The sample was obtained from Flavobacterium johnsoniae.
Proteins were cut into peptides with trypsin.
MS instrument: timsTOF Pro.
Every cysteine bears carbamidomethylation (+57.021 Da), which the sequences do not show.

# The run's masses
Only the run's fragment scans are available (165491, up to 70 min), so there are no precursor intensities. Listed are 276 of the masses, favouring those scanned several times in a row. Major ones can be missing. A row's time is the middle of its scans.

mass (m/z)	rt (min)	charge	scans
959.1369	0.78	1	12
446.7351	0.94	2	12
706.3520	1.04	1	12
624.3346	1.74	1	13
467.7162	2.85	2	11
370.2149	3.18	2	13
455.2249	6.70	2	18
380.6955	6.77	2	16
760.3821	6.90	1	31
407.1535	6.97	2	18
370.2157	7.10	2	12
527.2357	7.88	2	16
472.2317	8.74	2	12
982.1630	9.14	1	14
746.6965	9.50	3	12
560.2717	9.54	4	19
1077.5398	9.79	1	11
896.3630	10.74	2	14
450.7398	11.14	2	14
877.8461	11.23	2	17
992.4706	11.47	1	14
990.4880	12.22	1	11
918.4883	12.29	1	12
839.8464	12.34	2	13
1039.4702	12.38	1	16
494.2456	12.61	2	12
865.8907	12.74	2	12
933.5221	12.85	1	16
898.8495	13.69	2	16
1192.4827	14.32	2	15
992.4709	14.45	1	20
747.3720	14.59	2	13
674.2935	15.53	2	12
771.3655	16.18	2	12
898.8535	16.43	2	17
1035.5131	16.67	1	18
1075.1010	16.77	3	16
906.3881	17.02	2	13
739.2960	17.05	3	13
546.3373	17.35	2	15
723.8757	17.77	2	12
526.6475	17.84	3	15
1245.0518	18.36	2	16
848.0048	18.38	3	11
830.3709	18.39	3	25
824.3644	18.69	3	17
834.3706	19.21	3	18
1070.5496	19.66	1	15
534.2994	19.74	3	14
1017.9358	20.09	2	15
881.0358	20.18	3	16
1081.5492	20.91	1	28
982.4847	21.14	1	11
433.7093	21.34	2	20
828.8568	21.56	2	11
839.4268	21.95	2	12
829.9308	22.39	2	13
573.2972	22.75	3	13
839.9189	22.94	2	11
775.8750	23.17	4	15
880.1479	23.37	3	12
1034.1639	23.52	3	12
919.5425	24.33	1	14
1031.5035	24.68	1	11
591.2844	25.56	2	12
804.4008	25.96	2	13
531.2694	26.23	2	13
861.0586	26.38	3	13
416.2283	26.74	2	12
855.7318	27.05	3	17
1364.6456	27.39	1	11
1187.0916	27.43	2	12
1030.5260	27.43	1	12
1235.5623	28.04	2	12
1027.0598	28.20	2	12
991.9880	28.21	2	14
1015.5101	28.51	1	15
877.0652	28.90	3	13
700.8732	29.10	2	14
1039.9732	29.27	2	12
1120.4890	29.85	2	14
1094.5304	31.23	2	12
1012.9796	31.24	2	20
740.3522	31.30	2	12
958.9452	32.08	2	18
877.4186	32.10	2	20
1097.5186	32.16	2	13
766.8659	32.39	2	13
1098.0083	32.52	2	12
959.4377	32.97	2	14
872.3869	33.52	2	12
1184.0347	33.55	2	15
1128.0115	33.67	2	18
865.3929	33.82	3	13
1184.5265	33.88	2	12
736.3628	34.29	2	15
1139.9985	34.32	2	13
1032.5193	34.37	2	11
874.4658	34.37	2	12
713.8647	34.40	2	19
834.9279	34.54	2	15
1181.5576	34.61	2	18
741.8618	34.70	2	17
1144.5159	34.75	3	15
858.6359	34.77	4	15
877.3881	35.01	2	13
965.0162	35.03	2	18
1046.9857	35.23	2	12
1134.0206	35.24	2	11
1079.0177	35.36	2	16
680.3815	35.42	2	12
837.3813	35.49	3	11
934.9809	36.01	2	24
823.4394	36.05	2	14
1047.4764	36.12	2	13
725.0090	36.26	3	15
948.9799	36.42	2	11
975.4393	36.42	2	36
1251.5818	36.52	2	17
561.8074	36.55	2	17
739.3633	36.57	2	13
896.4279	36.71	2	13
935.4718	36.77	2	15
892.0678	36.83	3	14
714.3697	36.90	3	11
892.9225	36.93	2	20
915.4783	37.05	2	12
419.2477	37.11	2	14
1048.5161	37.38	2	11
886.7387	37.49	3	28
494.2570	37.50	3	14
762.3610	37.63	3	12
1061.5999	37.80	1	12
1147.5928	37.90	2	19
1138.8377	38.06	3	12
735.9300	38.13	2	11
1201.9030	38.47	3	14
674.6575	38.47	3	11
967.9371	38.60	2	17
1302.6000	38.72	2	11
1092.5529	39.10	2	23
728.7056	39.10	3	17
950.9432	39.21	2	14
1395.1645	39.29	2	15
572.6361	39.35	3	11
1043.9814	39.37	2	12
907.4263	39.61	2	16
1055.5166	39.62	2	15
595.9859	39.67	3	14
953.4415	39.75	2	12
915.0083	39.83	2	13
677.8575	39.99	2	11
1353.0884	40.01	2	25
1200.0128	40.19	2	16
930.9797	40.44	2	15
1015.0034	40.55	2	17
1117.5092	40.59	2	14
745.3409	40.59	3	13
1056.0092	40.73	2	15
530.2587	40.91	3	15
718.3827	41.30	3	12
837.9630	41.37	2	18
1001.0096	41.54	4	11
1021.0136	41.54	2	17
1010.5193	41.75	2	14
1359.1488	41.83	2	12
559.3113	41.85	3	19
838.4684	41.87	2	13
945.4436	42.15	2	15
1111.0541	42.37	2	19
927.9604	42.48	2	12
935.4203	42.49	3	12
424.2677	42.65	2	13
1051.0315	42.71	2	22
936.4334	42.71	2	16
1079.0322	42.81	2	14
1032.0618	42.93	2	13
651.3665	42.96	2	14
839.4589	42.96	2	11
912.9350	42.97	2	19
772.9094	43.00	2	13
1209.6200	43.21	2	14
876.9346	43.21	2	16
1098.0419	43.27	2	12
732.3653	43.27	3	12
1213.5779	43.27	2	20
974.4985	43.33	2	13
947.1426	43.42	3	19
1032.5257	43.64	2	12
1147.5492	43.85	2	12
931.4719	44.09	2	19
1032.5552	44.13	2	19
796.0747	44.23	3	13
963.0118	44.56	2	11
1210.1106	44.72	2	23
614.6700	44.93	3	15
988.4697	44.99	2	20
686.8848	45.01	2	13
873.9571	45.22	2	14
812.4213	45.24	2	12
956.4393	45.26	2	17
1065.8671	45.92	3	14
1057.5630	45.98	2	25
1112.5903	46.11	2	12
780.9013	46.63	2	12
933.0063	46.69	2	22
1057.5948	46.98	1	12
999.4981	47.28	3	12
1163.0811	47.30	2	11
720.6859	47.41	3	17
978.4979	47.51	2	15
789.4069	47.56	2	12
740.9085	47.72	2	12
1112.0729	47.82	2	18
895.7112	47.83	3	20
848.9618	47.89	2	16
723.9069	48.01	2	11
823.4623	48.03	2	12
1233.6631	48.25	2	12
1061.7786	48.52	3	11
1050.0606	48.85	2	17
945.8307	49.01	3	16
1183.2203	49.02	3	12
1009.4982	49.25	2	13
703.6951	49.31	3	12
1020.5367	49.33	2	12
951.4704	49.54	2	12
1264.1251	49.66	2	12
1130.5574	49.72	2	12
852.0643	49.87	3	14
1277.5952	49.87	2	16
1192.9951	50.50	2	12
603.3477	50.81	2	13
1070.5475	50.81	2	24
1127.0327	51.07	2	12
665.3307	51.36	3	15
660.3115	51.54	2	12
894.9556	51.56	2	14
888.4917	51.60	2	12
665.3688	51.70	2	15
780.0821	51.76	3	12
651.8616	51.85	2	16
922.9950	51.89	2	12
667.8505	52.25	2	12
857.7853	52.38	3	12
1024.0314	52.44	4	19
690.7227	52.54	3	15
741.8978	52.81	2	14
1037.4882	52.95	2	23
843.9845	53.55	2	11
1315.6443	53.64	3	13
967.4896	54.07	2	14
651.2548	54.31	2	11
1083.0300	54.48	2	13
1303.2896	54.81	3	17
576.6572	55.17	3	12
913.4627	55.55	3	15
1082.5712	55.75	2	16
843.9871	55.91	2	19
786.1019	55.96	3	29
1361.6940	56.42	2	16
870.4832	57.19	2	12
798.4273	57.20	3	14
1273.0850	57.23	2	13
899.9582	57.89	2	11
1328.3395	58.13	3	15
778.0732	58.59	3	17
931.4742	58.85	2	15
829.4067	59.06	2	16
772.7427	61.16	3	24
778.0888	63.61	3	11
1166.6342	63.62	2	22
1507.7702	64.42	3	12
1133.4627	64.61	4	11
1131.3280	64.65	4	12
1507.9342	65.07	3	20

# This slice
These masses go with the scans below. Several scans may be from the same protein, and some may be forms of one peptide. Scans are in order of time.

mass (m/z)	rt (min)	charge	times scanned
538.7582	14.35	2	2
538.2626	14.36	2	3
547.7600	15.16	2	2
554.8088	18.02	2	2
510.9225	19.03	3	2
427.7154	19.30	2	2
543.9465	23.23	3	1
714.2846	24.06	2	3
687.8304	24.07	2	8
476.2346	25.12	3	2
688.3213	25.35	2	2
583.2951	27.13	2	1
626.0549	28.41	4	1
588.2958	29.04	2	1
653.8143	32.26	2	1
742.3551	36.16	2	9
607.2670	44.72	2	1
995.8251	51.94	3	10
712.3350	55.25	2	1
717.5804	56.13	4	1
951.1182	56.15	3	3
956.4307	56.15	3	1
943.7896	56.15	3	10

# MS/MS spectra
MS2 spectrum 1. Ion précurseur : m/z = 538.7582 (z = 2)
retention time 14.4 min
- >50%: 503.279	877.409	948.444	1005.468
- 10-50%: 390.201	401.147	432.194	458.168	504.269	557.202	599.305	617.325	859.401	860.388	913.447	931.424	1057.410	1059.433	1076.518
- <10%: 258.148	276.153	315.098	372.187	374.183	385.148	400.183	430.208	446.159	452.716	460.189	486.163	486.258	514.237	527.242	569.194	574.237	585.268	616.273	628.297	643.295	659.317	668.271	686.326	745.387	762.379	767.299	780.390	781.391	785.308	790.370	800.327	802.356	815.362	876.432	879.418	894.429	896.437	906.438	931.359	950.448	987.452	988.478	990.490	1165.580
Annotated peaks:
276.153  y2 +EK
390.201  y3 +N
503.279  y4 +I
617.325  y5 +N
780.390  y6 +Y
877.409  y7 +N(-nh3)
948.444  y8 +A
1005.468  y9 +G
460.189  b5
574.237  b6 +N
258.148  y2-H2O
372.187  y3-H2O
486.258  y4-NH3
599.305  y5-H2O
762.379  y6-H2O
859.401  y7-H2O
860.388  y7-NH3
430.208  y7-H2O++
931.424  y8-NH3
987.452  y9-H2O
557.202  b6-NH3
Candidate: AGAN(-nh3)YNINEK
How sure: 0.75

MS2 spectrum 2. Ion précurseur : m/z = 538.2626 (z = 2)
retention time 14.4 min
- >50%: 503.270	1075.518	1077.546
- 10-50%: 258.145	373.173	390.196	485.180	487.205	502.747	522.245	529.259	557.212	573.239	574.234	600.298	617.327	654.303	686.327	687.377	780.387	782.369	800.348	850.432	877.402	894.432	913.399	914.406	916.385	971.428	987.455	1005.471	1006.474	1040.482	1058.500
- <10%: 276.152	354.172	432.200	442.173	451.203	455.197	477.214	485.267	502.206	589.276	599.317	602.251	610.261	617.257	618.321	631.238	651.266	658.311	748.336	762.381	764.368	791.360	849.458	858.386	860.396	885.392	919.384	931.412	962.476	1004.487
Annotated peaks: none made
Candidate: no reliable match

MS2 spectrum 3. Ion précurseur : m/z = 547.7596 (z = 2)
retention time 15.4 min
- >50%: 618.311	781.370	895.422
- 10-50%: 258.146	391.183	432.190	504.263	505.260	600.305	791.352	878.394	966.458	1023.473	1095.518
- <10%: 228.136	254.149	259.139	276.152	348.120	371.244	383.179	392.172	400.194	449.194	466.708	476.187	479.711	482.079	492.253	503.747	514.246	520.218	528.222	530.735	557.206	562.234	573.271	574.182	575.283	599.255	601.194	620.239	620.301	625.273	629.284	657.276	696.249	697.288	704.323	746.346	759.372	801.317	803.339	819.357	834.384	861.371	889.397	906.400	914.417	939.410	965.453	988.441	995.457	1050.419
Annotated peaks:
276.152  y2 +EK
391.183  y3 +N(deam)
504.263  y4 +I
618.311  y5 +N
781.370  y6 +Y
895.422  y7 +N
966.458  y8 +A
1023.473  y9 +G
704.323  b7
819.357  b8 +N(deam)
258.146  y2-H2O
600.305  y5-H2O
878.394  y7-NH3
228.136  int(NI)
Candidate: AGANYNIN(deam)EK
How sure: 0.99

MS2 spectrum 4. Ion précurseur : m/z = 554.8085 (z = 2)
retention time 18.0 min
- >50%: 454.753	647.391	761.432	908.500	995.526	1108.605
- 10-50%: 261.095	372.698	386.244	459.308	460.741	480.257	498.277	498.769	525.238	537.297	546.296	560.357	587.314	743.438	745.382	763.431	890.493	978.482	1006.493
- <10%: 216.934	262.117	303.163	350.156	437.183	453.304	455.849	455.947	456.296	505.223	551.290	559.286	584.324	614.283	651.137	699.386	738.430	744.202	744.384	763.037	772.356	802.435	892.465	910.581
Annotated peaks:
459.308  y4
560.357  y5 +T
647.391  y6 +S
761.432  y7 +N
908.500  y8 +F
454.753  y8++
995.526  y9 +S
498.277  y9++
890.493  y8-H2O
546.296  precursor-NH3++
386.244  int(TGKV)
Candidate: ISFNSTGKVR
How sure: 0.99

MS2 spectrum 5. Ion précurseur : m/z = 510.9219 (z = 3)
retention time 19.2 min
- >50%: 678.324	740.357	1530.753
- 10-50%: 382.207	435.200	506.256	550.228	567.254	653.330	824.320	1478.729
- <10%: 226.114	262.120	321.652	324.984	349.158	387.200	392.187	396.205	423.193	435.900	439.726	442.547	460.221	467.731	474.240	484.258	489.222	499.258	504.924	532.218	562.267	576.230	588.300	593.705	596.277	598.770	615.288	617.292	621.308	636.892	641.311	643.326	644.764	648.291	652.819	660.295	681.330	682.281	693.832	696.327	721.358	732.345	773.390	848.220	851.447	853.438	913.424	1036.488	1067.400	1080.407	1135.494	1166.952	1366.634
Annotated peaks:
506.256  y5
653.330  y6 +F
740.357  y7 +S
853.438  y8 +I
435.200  b3 +RDY
550.228  b4 +D
678.324  b5 +K
396.205  b6++ +I
439.726  b7++ +S
489.222  y5-NH3
621.308  y11-H2O++
532.218  b4-H2O
773.390  b6-H2O
387.200  b6-H2O++
1366.634  b12-H2O
504.924  precursor-H2O+++
1530.753  precursor
262.120  int(FN)
Candidate: RDYDKISFNSTGK
How sure: 0.99

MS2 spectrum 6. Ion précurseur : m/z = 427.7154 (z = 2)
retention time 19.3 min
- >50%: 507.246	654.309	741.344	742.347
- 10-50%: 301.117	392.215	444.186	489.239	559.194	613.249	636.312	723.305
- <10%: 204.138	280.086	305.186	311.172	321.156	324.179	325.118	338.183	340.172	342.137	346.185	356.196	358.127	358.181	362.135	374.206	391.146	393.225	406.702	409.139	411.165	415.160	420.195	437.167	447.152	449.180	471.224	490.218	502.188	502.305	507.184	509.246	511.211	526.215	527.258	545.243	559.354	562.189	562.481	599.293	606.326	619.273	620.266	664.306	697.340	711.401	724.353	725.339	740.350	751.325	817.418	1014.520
Against scan 4, this peptide measures about 254.19 Da lighter. Moved by the same mass: scan 4's y7 to 507.246 (y5 here), y8 to 654.309 (y6 here), y9 to 741.344 (y7 here).
Annotated peaks:
204.138  y2 +GK
305.186  y3 +T
392.215  y4 +S
507.246  y5 +N(deam)
654.309  y6 +F
741.344  y7 +S
374.206  y4-H2O
489.239  y5-H2O
490.218  y5-NH3
636.312  y6-H2O
437.167  int(SFN(deam)S)
Candidate: ISFN(deam)STGK
How sure: 0.99

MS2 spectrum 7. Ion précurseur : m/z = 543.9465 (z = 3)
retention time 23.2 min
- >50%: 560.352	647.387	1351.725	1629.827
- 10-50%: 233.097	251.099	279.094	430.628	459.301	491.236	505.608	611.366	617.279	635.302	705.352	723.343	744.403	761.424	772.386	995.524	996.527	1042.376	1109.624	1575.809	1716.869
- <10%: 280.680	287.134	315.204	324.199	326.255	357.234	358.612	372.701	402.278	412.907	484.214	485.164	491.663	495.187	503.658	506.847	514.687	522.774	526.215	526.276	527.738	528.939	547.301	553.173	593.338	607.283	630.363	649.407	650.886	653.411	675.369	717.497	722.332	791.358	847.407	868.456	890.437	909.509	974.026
Compared with scan 4, this peptide measures about 521.22 Da heavier. Recurring here: scan 4's y4, y5, y6, y7 and y9.
Annotated peaks:
402.278  y3 +KVR
459.301  y4 +G
560.352  y5 +T
280.680  y5++
647.387  y6 +S
324.199  y6++
761.424  y7 +N
995.524  y9 +SF
412.907  y11+++ +KI
1351.725  y12 +D
279.094  b2 +DY
635.302  b5 +DKI
722.332  b6 +S
630.363  y6-NH3
744.403  y7-NH3
372.701  y7-NH3++
251.099  a2
1629.827  precursor
Candidate: DYDKISFNSTGKVR
How sure: 0.99

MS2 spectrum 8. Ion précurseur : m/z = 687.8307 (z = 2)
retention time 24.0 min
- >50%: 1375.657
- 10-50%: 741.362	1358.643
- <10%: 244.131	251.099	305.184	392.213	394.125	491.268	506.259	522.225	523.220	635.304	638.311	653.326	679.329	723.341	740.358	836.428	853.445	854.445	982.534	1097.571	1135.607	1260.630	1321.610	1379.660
Against scan 5, this peptide measures about 156.10 Da lighter. The peaks in common include scan 5's y5, y6, y7 and y8. Moved by the same mass: that scan's b4 to 394.125 (b3 here), b5 to 522.225 (b4 here).
Annotated peaks:
305.184  y3 +TGK
392.213  y4 +S
506.259  y5 +N
653.326  y6 +F
740.358  y7 +S
853.445  y8 +I
491.268  y9++ +K
394.125  b3 +DYD
522.225  b4 +K
635.304  b5 +I
723.341  y7-NH3
836.428  y8-NH3
251.099  a2
679.329  precursor-NH3++
Candidate: DYDKISFNSTGK
How sure: 0.99

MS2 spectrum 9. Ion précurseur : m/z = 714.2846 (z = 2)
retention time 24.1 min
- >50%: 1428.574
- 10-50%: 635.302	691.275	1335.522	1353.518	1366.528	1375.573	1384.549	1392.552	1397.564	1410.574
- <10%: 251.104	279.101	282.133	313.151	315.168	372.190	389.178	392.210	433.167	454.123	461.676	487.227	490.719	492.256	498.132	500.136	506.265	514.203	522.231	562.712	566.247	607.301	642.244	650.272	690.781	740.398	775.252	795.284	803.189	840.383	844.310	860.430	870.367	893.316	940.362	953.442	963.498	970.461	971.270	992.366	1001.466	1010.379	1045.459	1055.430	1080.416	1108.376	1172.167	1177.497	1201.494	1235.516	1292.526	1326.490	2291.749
Annotated peaks:
392.210  y4
506.265  y5 +N
279.101  b2 +DY
775.252  b6
566.247  y10-H2O++
251.104  a2
Candidate: DYDKISFNSTGK with an iron(III) ion in place of three protons (+52.911 Da); the site is not settled
How sure: 0.40

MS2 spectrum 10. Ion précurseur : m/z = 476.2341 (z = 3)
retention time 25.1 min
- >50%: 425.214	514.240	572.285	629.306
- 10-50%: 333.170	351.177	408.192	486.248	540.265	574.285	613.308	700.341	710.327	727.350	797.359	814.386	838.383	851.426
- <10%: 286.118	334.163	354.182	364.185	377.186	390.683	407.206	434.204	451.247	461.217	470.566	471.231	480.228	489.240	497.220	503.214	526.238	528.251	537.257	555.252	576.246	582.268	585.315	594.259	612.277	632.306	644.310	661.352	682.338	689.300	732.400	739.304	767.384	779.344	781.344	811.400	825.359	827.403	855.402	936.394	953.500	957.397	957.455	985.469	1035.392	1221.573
Annotated peaks:
425.214  y3 +YSR
572.285  y4 +F
629.306  y5 +G
700.341  y6 +A
814.386  y7 +N
351.177  b3 +HNV
514.240  b4 +Y
613.308  b5 +V
727.350  b6 +N
364.185  b6++
855.402  b8 +AG
407.206  y3-H2O
408.192  y3-NH3
555.252  y4-NH3
612.277  y5-NH3
682.338  y6-H2O
797.359  y7-NH3
333.170  b3-H2O
497.220  b4-NH3
710.327  b6-NH3
838.383  b8-NH3
486.248  a4
585.315  a5
Candidate: HNVYVNAGFYSR
How sure: 0.99

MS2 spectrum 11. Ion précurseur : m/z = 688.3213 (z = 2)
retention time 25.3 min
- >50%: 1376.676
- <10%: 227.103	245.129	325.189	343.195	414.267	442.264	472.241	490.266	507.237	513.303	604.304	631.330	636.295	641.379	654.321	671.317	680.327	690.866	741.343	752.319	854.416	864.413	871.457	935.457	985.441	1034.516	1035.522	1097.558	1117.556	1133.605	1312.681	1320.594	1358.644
Annotated peaks:
507.237  y5
654.321  y6 +F
741.343  y7 +S
854.416  y8 +I
1097.558  y10 +DK
636.295  y6-H2O
Candidate: DYDKISFN(deam)STGK
How sure: 0.45

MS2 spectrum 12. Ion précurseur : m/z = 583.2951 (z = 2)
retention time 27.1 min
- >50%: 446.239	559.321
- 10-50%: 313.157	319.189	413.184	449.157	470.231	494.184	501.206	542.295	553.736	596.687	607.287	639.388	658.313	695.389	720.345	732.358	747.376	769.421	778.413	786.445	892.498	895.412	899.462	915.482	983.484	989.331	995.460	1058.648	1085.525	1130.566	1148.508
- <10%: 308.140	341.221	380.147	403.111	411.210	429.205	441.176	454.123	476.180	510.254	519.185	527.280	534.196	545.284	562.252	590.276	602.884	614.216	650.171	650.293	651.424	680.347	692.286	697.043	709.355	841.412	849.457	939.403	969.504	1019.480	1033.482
Annotated peaks:
446.239  y5
559.321  y6 +L
786.445  y8 +NI
915.482  y9 +E
380.147  b3 +SYE
494.184  b4 +N
720.345  b6 +IL
1019.480  b10
429.205  y5-NH3
542.295  y6-NH3
769.421  y8-NH3
476.180  b4-H2O
341.221  int(NIL)
Candidate: SYENILGGNAK
How sure: 0.99

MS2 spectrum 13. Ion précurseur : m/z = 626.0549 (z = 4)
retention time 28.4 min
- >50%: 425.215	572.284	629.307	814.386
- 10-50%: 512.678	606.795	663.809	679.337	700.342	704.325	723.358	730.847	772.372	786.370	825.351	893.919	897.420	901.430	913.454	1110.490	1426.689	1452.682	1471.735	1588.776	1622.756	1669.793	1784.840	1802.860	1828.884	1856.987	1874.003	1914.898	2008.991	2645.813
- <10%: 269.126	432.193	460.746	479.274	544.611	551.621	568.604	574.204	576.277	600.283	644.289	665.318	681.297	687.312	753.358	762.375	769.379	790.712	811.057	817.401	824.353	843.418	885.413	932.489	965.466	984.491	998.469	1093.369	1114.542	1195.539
Compared with scan 10, this peptide measures about 1074.51 Da heavier. Shared peaks include that scan's y3, y4, y5, y6 and y7. Moved by the same mass, divided by the ion's charge: scan 10's b6++ to 901.430 (b16++ here).
Annotated peaks:
425.215  y3 +YSR
572.284  y4 +F
629.307  y5 +G
700.342  y6 +A
814.386  y7 +N
913.454  y8 +V
1426.689  y12
606.795  b11++
663.809  b12++ +N
901.430  b16++
965.466  b18++ +AG
769.379  y13-NH3++
687.312  b7-NH3
786.370  b14-NH3++
1784.840  b16-NH3
479.274  int(KHNV)
Candidate: AGANYNINEKHNVYVNAGFYSR
How sure: 0.90

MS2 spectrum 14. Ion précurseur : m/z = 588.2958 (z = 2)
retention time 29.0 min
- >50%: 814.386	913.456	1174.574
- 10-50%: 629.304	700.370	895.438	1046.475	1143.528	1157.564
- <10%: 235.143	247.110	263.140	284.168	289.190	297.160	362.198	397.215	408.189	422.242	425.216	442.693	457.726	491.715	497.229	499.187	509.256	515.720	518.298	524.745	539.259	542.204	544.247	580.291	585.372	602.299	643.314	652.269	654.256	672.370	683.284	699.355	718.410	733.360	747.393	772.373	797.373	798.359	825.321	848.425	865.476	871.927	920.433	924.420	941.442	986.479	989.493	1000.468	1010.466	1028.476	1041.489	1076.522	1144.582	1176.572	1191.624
Relative to scan 10, the neutral mass is about 251.10 Da lighter. Shared peaks include scan 10's y3, y5 and y7. Shifted by that mass: scan 10's b4 to 263.140 (b2 here).
Annotated peaks:
425.216  y3 +YSR
629.304  y5 +GF
814.386  y7 +NA
913.456  y8 +V
1076.522  y9 +Y
263.140  b2 +VY
408.189  y3-NH3
895.438  y8-H2O
235.143  a2
Candidate: VYVNAGFYSR
How sure: 0.99

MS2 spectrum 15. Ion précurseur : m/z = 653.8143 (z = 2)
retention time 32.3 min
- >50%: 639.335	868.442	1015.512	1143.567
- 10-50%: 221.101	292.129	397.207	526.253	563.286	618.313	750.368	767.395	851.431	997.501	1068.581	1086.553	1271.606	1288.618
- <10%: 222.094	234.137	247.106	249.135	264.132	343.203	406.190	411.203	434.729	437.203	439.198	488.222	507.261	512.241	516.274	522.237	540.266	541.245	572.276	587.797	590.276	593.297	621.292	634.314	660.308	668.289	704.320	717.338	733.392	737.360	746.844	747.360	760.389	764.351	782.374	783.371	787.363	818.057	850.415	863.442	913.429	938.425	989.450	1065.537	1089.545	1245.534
Annotated peaks:
397.207  y3 +YSK
526.253  y4 +E
639.335  y5 +L
767.395  y6 +Q
868.442  y7 +T
434.729  y7++
1015.512  y8 +F
1086.553  y9 +A
1143.567  y10 +G
292.129  b3 +YGA
439.198  b4 +F
750.368  y6-NH3
997.501  y8-H2O
563.286  y10-H2O++
522.237  b5-H2O
264.132  a3
411.203  a4
Candidate: YGAFTQLEYSK
How sure: 0.99

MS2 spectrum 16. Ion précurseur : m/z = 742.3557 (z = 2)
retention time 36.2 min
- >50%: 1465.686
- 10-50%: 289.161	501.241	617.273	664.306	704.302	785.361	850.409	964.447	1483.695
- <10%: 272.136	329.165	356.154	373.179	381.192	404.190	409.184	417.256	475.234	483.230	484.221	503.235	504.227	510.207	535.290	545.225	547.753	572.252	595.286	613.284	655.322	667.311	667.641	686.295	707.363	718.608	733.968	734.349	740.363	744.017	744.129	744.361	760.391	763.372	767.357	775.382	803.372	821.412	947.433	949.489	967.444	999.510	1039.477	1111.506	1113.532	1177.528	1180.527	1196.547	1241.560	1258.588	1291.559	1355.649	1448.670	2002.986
Annotated peaks:
289.161  y2 +NR
404.190  y3 +N(deam)
501.241  y4 +P
664.306  y5 +Y
763.372  y6 +V
850.409  y7 +S
964.447  y8 +N
1111.506  y9 +F
1258.588  y10 +F
1355.649  y11 +P
272.136  y2-NH3
483.230  y4-H2O
484.221  y4-NH3
947.433  y8-NH3
547.753  y9-NH3++
1241.560  y10-NH3
503.235  b4-NH3
617.273  b5-NH3
704.302  b6-NH3
803.372  b7-NH3
1177.528  b10-H2O
1291.559  b11-H2O
1483.695  precursor
409.184  int(FFN)
Candidate: QPFFNSVYPN(deam)NR
How sure: 0.99

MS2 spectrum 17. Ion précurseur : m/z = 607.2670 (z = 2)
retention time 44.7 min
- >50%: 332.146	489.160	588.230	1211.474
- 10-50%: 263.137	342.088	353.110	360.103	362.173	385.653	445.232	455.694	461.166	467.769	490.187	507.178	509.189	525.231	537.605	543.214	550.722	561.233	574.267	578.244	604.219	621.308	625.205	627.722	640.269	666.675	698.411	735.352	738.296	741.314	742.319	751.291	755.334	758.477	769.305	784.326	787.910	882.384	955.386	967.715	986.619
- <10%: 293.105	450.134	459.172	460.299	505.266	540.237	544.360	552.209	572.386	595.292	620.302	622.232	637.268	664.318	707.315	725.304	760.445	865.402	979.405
Annotated peaks:
332.146  y3 +PTD
445.232  y4 +L
360.103  b3 +EDD
507.178  b4 +F
769.305  b6 +VY
882.384  b7 +L
342.088  b3-H2O
489.160  b4-H2O
588.230  b5-H2O
751.291  b6-H2O
741.314  a6
362.173  int(DFV)
Candidate: EDDFVYLPTD
How sure: 0.70

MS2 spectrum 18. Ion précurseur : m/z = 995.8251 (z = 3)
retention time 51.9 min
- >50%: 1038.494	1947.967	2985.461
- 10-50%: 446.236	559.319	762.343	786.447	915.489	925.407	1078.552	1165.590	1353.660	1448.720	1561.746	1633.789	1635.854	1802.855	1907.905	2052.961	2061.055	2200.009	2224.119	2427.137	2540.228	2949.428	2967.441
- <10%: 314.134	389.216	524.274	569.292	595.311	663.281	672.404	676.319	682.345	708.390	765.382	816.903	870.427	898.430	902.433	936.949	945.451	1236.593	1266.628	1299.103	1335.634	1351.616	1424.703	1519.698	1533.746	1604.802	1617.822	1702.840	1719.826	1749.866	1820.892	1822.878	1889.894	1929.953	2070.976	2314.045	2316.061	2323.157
Relative to scan 12, this peptide measures about 1819.88 Da heavier. The peaks in common include that scan's y5, y6, y8 and y9. Moved by the same mass: that scan's b3 to 2200.009 (b19 here), b4 to 2314.045 (b20 here), b6 to 2540.228 (b22 here).
Annotated peaks:
389.216  y4
446.236  y5 +G
559.319  y6 +L
672.404  y7 +I
786.447  y8 +N
915.489  y9 +E
1078.552  y10 +Y
1165.590  y11 +S
1266.628  y12 +T
1353.660  y13 +S
1424.703  y14 +A
1749.866  y17 +DPL
1947.967  y19 +PT
2061.055  y20 +L
2224.119  y21 +Y
663.281  b5
762.343  b6 +V
925.407  b7 +Y
1038.494  b8 +L
1236.593  b10 +PT
1351.616  b11 +D
676.319  b11++
1561.746  b13 +PL
816.903  b14++ +A
1719.826  b15 +S
1820.892  b16 +T
1907.905  b17 +S
2070.976  b18 +Y
2200.009  b19 +E
2314.045  b20 +N
2427.137  b21 +I
2540.228  b22 +L
1617.822  y16-NH3
1929.953  y19-H2O
1802.855  b16-H2O
902.433  b16-NH3++
1889.894  b17-H2O
945.451  b17-H2O++
2052.961  b18-H2O
2985.461  precursor
314.134  int(PTD)
524.274  int(PTDPL)
595.311  int(PTDPLA)
Candidate: REDDFVYLPTDPLASTSYENILGGNAK
How sure: 0.99

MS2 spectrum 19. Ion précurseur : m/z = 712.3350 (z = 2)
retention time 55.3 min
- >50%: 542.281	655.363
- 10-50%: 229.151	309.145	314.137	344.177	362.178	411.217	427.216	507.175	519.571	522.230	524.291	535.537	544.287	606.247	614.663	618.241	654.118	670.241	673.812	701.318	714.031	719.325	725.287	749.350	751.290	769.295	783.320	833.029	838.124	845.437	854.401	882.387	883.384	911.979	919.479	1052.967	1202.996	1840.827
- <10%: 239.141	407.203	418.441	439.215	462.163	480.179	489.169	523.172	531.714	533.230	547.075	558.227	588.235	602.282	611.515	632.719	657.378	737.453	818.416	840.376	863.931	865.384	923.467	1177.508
Annotated peaks:
229.151  y2 +PL
344.177  y3 +D
542.281  y5 +PT
655.363  y6 +L
818.416  y7 +Y
507.175  b4
606.247  b5 +V
769.295  b6 +Y
882.387  b7 +L
427.216  y4-H2O
489.169  b4-H2O
588.235  b5-H2O
751.290  b6-H2O
1177.508  b10-H2O
Candidate: EDDFVYLPTDPL
How sure: 0.99

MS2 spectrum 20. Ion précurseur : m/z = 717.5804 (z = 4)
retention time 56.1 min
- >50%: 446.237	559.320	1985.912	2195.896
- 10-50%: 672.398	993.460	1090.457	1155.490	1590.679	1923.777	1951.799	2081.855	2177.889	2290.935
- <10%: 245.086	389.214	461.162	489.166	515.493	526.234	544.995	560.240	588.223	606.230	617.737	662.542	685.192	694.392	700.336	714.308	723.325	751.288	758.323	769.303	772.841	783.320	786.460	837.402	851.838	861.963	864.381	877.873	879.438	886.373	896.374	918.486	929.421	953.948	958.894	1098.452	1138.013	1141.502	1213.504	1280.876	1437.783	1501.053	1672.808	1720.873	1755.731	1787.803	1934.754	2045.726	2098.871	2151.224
Annotated peaks:
389.214  y4
446.237  y5 +G
559.320  y6 +L
672.398  y7 +I
1787.803  y17
1985.912  y19 +PT
993.460  y19++
769.303  b6
2081.855  b18
2195.896  b19 +N
489.166  b4-H2O
751.288  b6-H2O
864.381  b7-H2O
2177.889  b19-H2O
Candidate: EDDFVYLPTDPLASTSYENILGGNAK with a calcium ion in place of two protons (+37.947 Da) (unlocalised)
How sure: 0.40

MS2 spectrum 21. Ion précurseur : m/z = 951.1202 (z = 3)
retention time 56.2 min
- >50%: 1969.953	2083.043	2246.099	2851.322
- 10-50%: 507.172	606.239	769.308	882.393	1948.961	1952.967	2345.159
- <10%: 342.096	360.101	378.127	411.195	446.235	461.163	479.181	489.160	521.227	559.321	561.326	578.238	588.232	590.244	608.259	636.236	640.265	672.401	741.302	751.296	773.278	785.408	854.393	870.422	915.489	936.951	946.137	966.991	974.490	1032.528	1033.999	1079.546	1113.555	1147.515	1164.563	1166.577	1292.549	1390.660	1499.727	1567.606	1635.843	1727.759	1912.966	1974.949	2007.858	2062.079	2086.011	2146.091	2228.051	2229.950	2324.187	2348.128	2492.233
Annotated peaks:
446.235  y5
559.321  y6 +L
672.401  y7 +I
915.489  y9 +EN
936.951  y18++
1969.953  y19 +P
2083.043  y20 +L
2246.099  y21 +Y
2345.159  y22 +V
2492.233  y23 +F
360.101  b3 +EDD
507.172  b4 +F
606.239  b5 +V
769.308  b6 +Y
882.393  b7 +L
1164.563  y22-NH3++
342.096  b3-H2O
489.160  b4-H2O
588.232  b5-H2O
751.296  b6-H2O
479.181  a4
854.393  a7
2851.322  precursor
378.127  int(DDF)
Candidate: EDDFVYLPTDPLASTSYENILGGNAK + a sodium ion in place of a proton (+21.982 Da) (site open)
How sure: 0.40

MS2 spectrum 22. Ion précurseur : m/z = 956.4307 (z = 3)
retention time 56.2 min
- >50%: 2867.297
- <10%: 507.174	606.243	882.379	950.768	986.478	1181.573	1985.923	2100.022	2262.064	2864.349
Annotated peaks:
1985.923  y19
2262.064  y21 +YL
507.174  b4
606.243  b5 +V
950.768  precursor-NH3+++
2867.297  precursor
Candidate: EDDFVYLPTDPLASTSYENILGGNAK with a calcium ion in place of two protons (+37.947 Da); the site is not settled
How sure: 0.40

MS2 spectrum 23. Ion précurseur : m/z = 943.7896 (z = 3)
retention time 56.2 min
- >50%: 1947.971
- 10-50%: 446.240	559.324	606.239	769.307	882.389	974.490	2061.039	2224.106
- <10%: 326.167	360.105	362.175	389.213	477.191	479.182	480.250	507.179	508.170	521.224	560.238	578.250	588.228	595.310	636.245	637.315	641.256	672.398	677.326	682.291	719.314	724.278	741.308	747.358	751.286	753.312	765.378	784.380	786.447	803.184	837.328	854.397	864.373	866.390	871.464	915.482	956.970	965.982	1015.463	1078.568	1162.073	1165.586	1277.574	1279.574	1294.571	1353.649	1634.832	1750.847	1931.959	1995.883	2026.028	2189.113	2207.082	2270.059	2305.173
Relative to scan 18, this peptide measures about 156.11 Da lighter. Recurring here: that scan's y8, y9, y10, y11, y13, y19, y20 and y21. Shifted by that mass: that scan's b5 to 507.179 (b4 here), b6 to 606.239 (b5 here), b7 to 769.307 (b6 here), b8 to 882.389 (b7 here).
Annotated peaks:
389.213  y4
446.240  y5 +G
559.324  y6 +L
672.398  y7 +I
786.447  y8 +N
915.482  y9 +E
1078.568  y10 +Y
1165.586  y11 +S
1353.649  y13 +ST
677.326  y13++
1634.832  y16 +PLA
1947.971  y19 +PTD
974.490  y19++
2061.039  y20 +L
2224.106  y21 +Y
1162.073  y22++ +V
360.105  b3 +EDD
507.179  b4 +F
606.239  b5 +V
769.307  b6 +Y
882.389  b7 +L
965.982  y19-NH3++
2207.082  y21-NH3
2305.173  y22-H2O
588.228  b5-H2O
751.286  b6-H2O
864.373  b7-H2O
578.250  a5
741.308  a6
854.397  a7
595.310  int(PTDPLA)
Candidate: EDDFVYLPTDPLASTSYENILGGNAK
How sure: 0.99

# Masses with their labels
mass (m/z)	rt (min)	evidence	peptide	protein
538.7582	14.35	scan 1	AGAN(-nh3)YNINEK (uncertain)	SusC-like TonB-dependent receptor (A5FLZ8), if the peptide is right
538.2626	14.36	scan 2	unlabelled	-
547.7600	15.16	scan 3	AGANYNIN(deam)EK	SusC-like TonB-dependent receptor (A5FLZ8)
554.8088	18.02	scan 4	ISFNSTGKVR	SusC-like TonB-dependent receptor (A5FLZ8)
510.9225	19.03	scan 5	RDYDKISFNSTGK	SusC-like TonB-dependent receptor (A5FLZ8)
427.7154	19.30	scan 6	ISFN(deam)STGK	SusC-like TonB-dependent receptor (A5FLZ8)
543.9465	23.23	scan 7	DYDKISFNSTGKVR	SusC-like TonB-dependent receptor (A5FLZ8)
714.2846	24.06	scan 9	DYDKISFNSTGK + an iron(III) ion in place of three protons (+52.911 Da) (site open) (only a guess)	SusC-like TonB-dependent receptor (A5FLZ8), if the peptide is right
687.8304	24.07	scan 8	DYDKISFNSTGK	SusC-like TonB-dependent receptor (A5FLZ8)
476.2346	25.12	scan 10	HNVYVNAGFYSR	SusC-like TonB-dependent receptor (A5FLZ8)
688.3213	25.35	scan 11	DYDKISFN(deam)STGK (only a guess)	SusC-like TonB-dependent receptor (A5FLZ8), if the peptide is right
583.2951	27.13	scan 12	SYENILGGNAK	SusC-like TonB-dependent receptor (A5FLZ8)
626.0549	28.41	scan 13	AGANYNINEKHNVYVNAGFYSR	SusC-like TonB-dependent receptor (A5FLZ8)
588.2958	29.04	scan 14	VYVNAGFYSR	SusC-like TonB-dependent receptor (A5FLZ8)
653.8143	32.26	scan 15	YGAFTQLEYSK	SusC-like TonB-dependent receptor (A5FLZ8)
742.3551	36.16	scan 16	QPFFNSVYPN(deam)NR	SusC-like TonB-dependent receptor (A5FLZ8)
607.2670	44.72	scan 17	EDDFVYLPTD (uncertain)	SusC-like TonB-dependent receptor (A5FLZ8), if the peptide is right
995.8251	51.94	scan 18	REDDFVYLPTDPLASTSYENILGGNAK	SusC-like TonB-dependent receptor (A5FLZ8)
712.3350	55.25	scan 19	EDDFVYLPTDPL	SusC-like TonB-dependent receptor (A5FLZ8)
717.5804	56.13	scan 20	EDDFVYLPTDPLASTSYENILGGNAK + a calcium ion in place of two protons (+37.947 Da) (site open) (only a guess)	SusC-like TonB-dependent receptor (A5FLZ8), if the peptide is right
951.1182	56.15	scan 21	EDDFVYLPTDPLASTSYENILGGNAK, carrying a sodium ion in place of a proton (+21.982 Da) at an undetermined site (only a guess)	SusC-like TonB-dependent receptor (A5FLZ8), if the peptide is right
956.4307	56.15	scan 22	EDDFVYLPTDPLASTSYENILGGNAK and a calcium ion in place of two protons (+37.947 Da), position not fixed by the fragments (only a guess)	SusC-like TonB-dependent receptor (A5FLZ8), if the peptide is right
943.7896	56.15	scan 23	EDDFVYLPTDPLASTSYENILGGNAK	SusC-like TonB-dependent receptor (A5FLZ8)

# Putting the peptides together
- Scans 3, 4, 5, 6, 7, 8, 10, 12, 13, 14, 15, 16, 18, 19 and 23: 15 peptides of SusC-like TonB-dependent receptor (Fjoh_0736, A5FLZ8). These scans cover residues 563-577, 579-589 and 607-667 of its 942 residues. Scans 1, 9, 11, 17, 20, 21 and 22 may belong here too.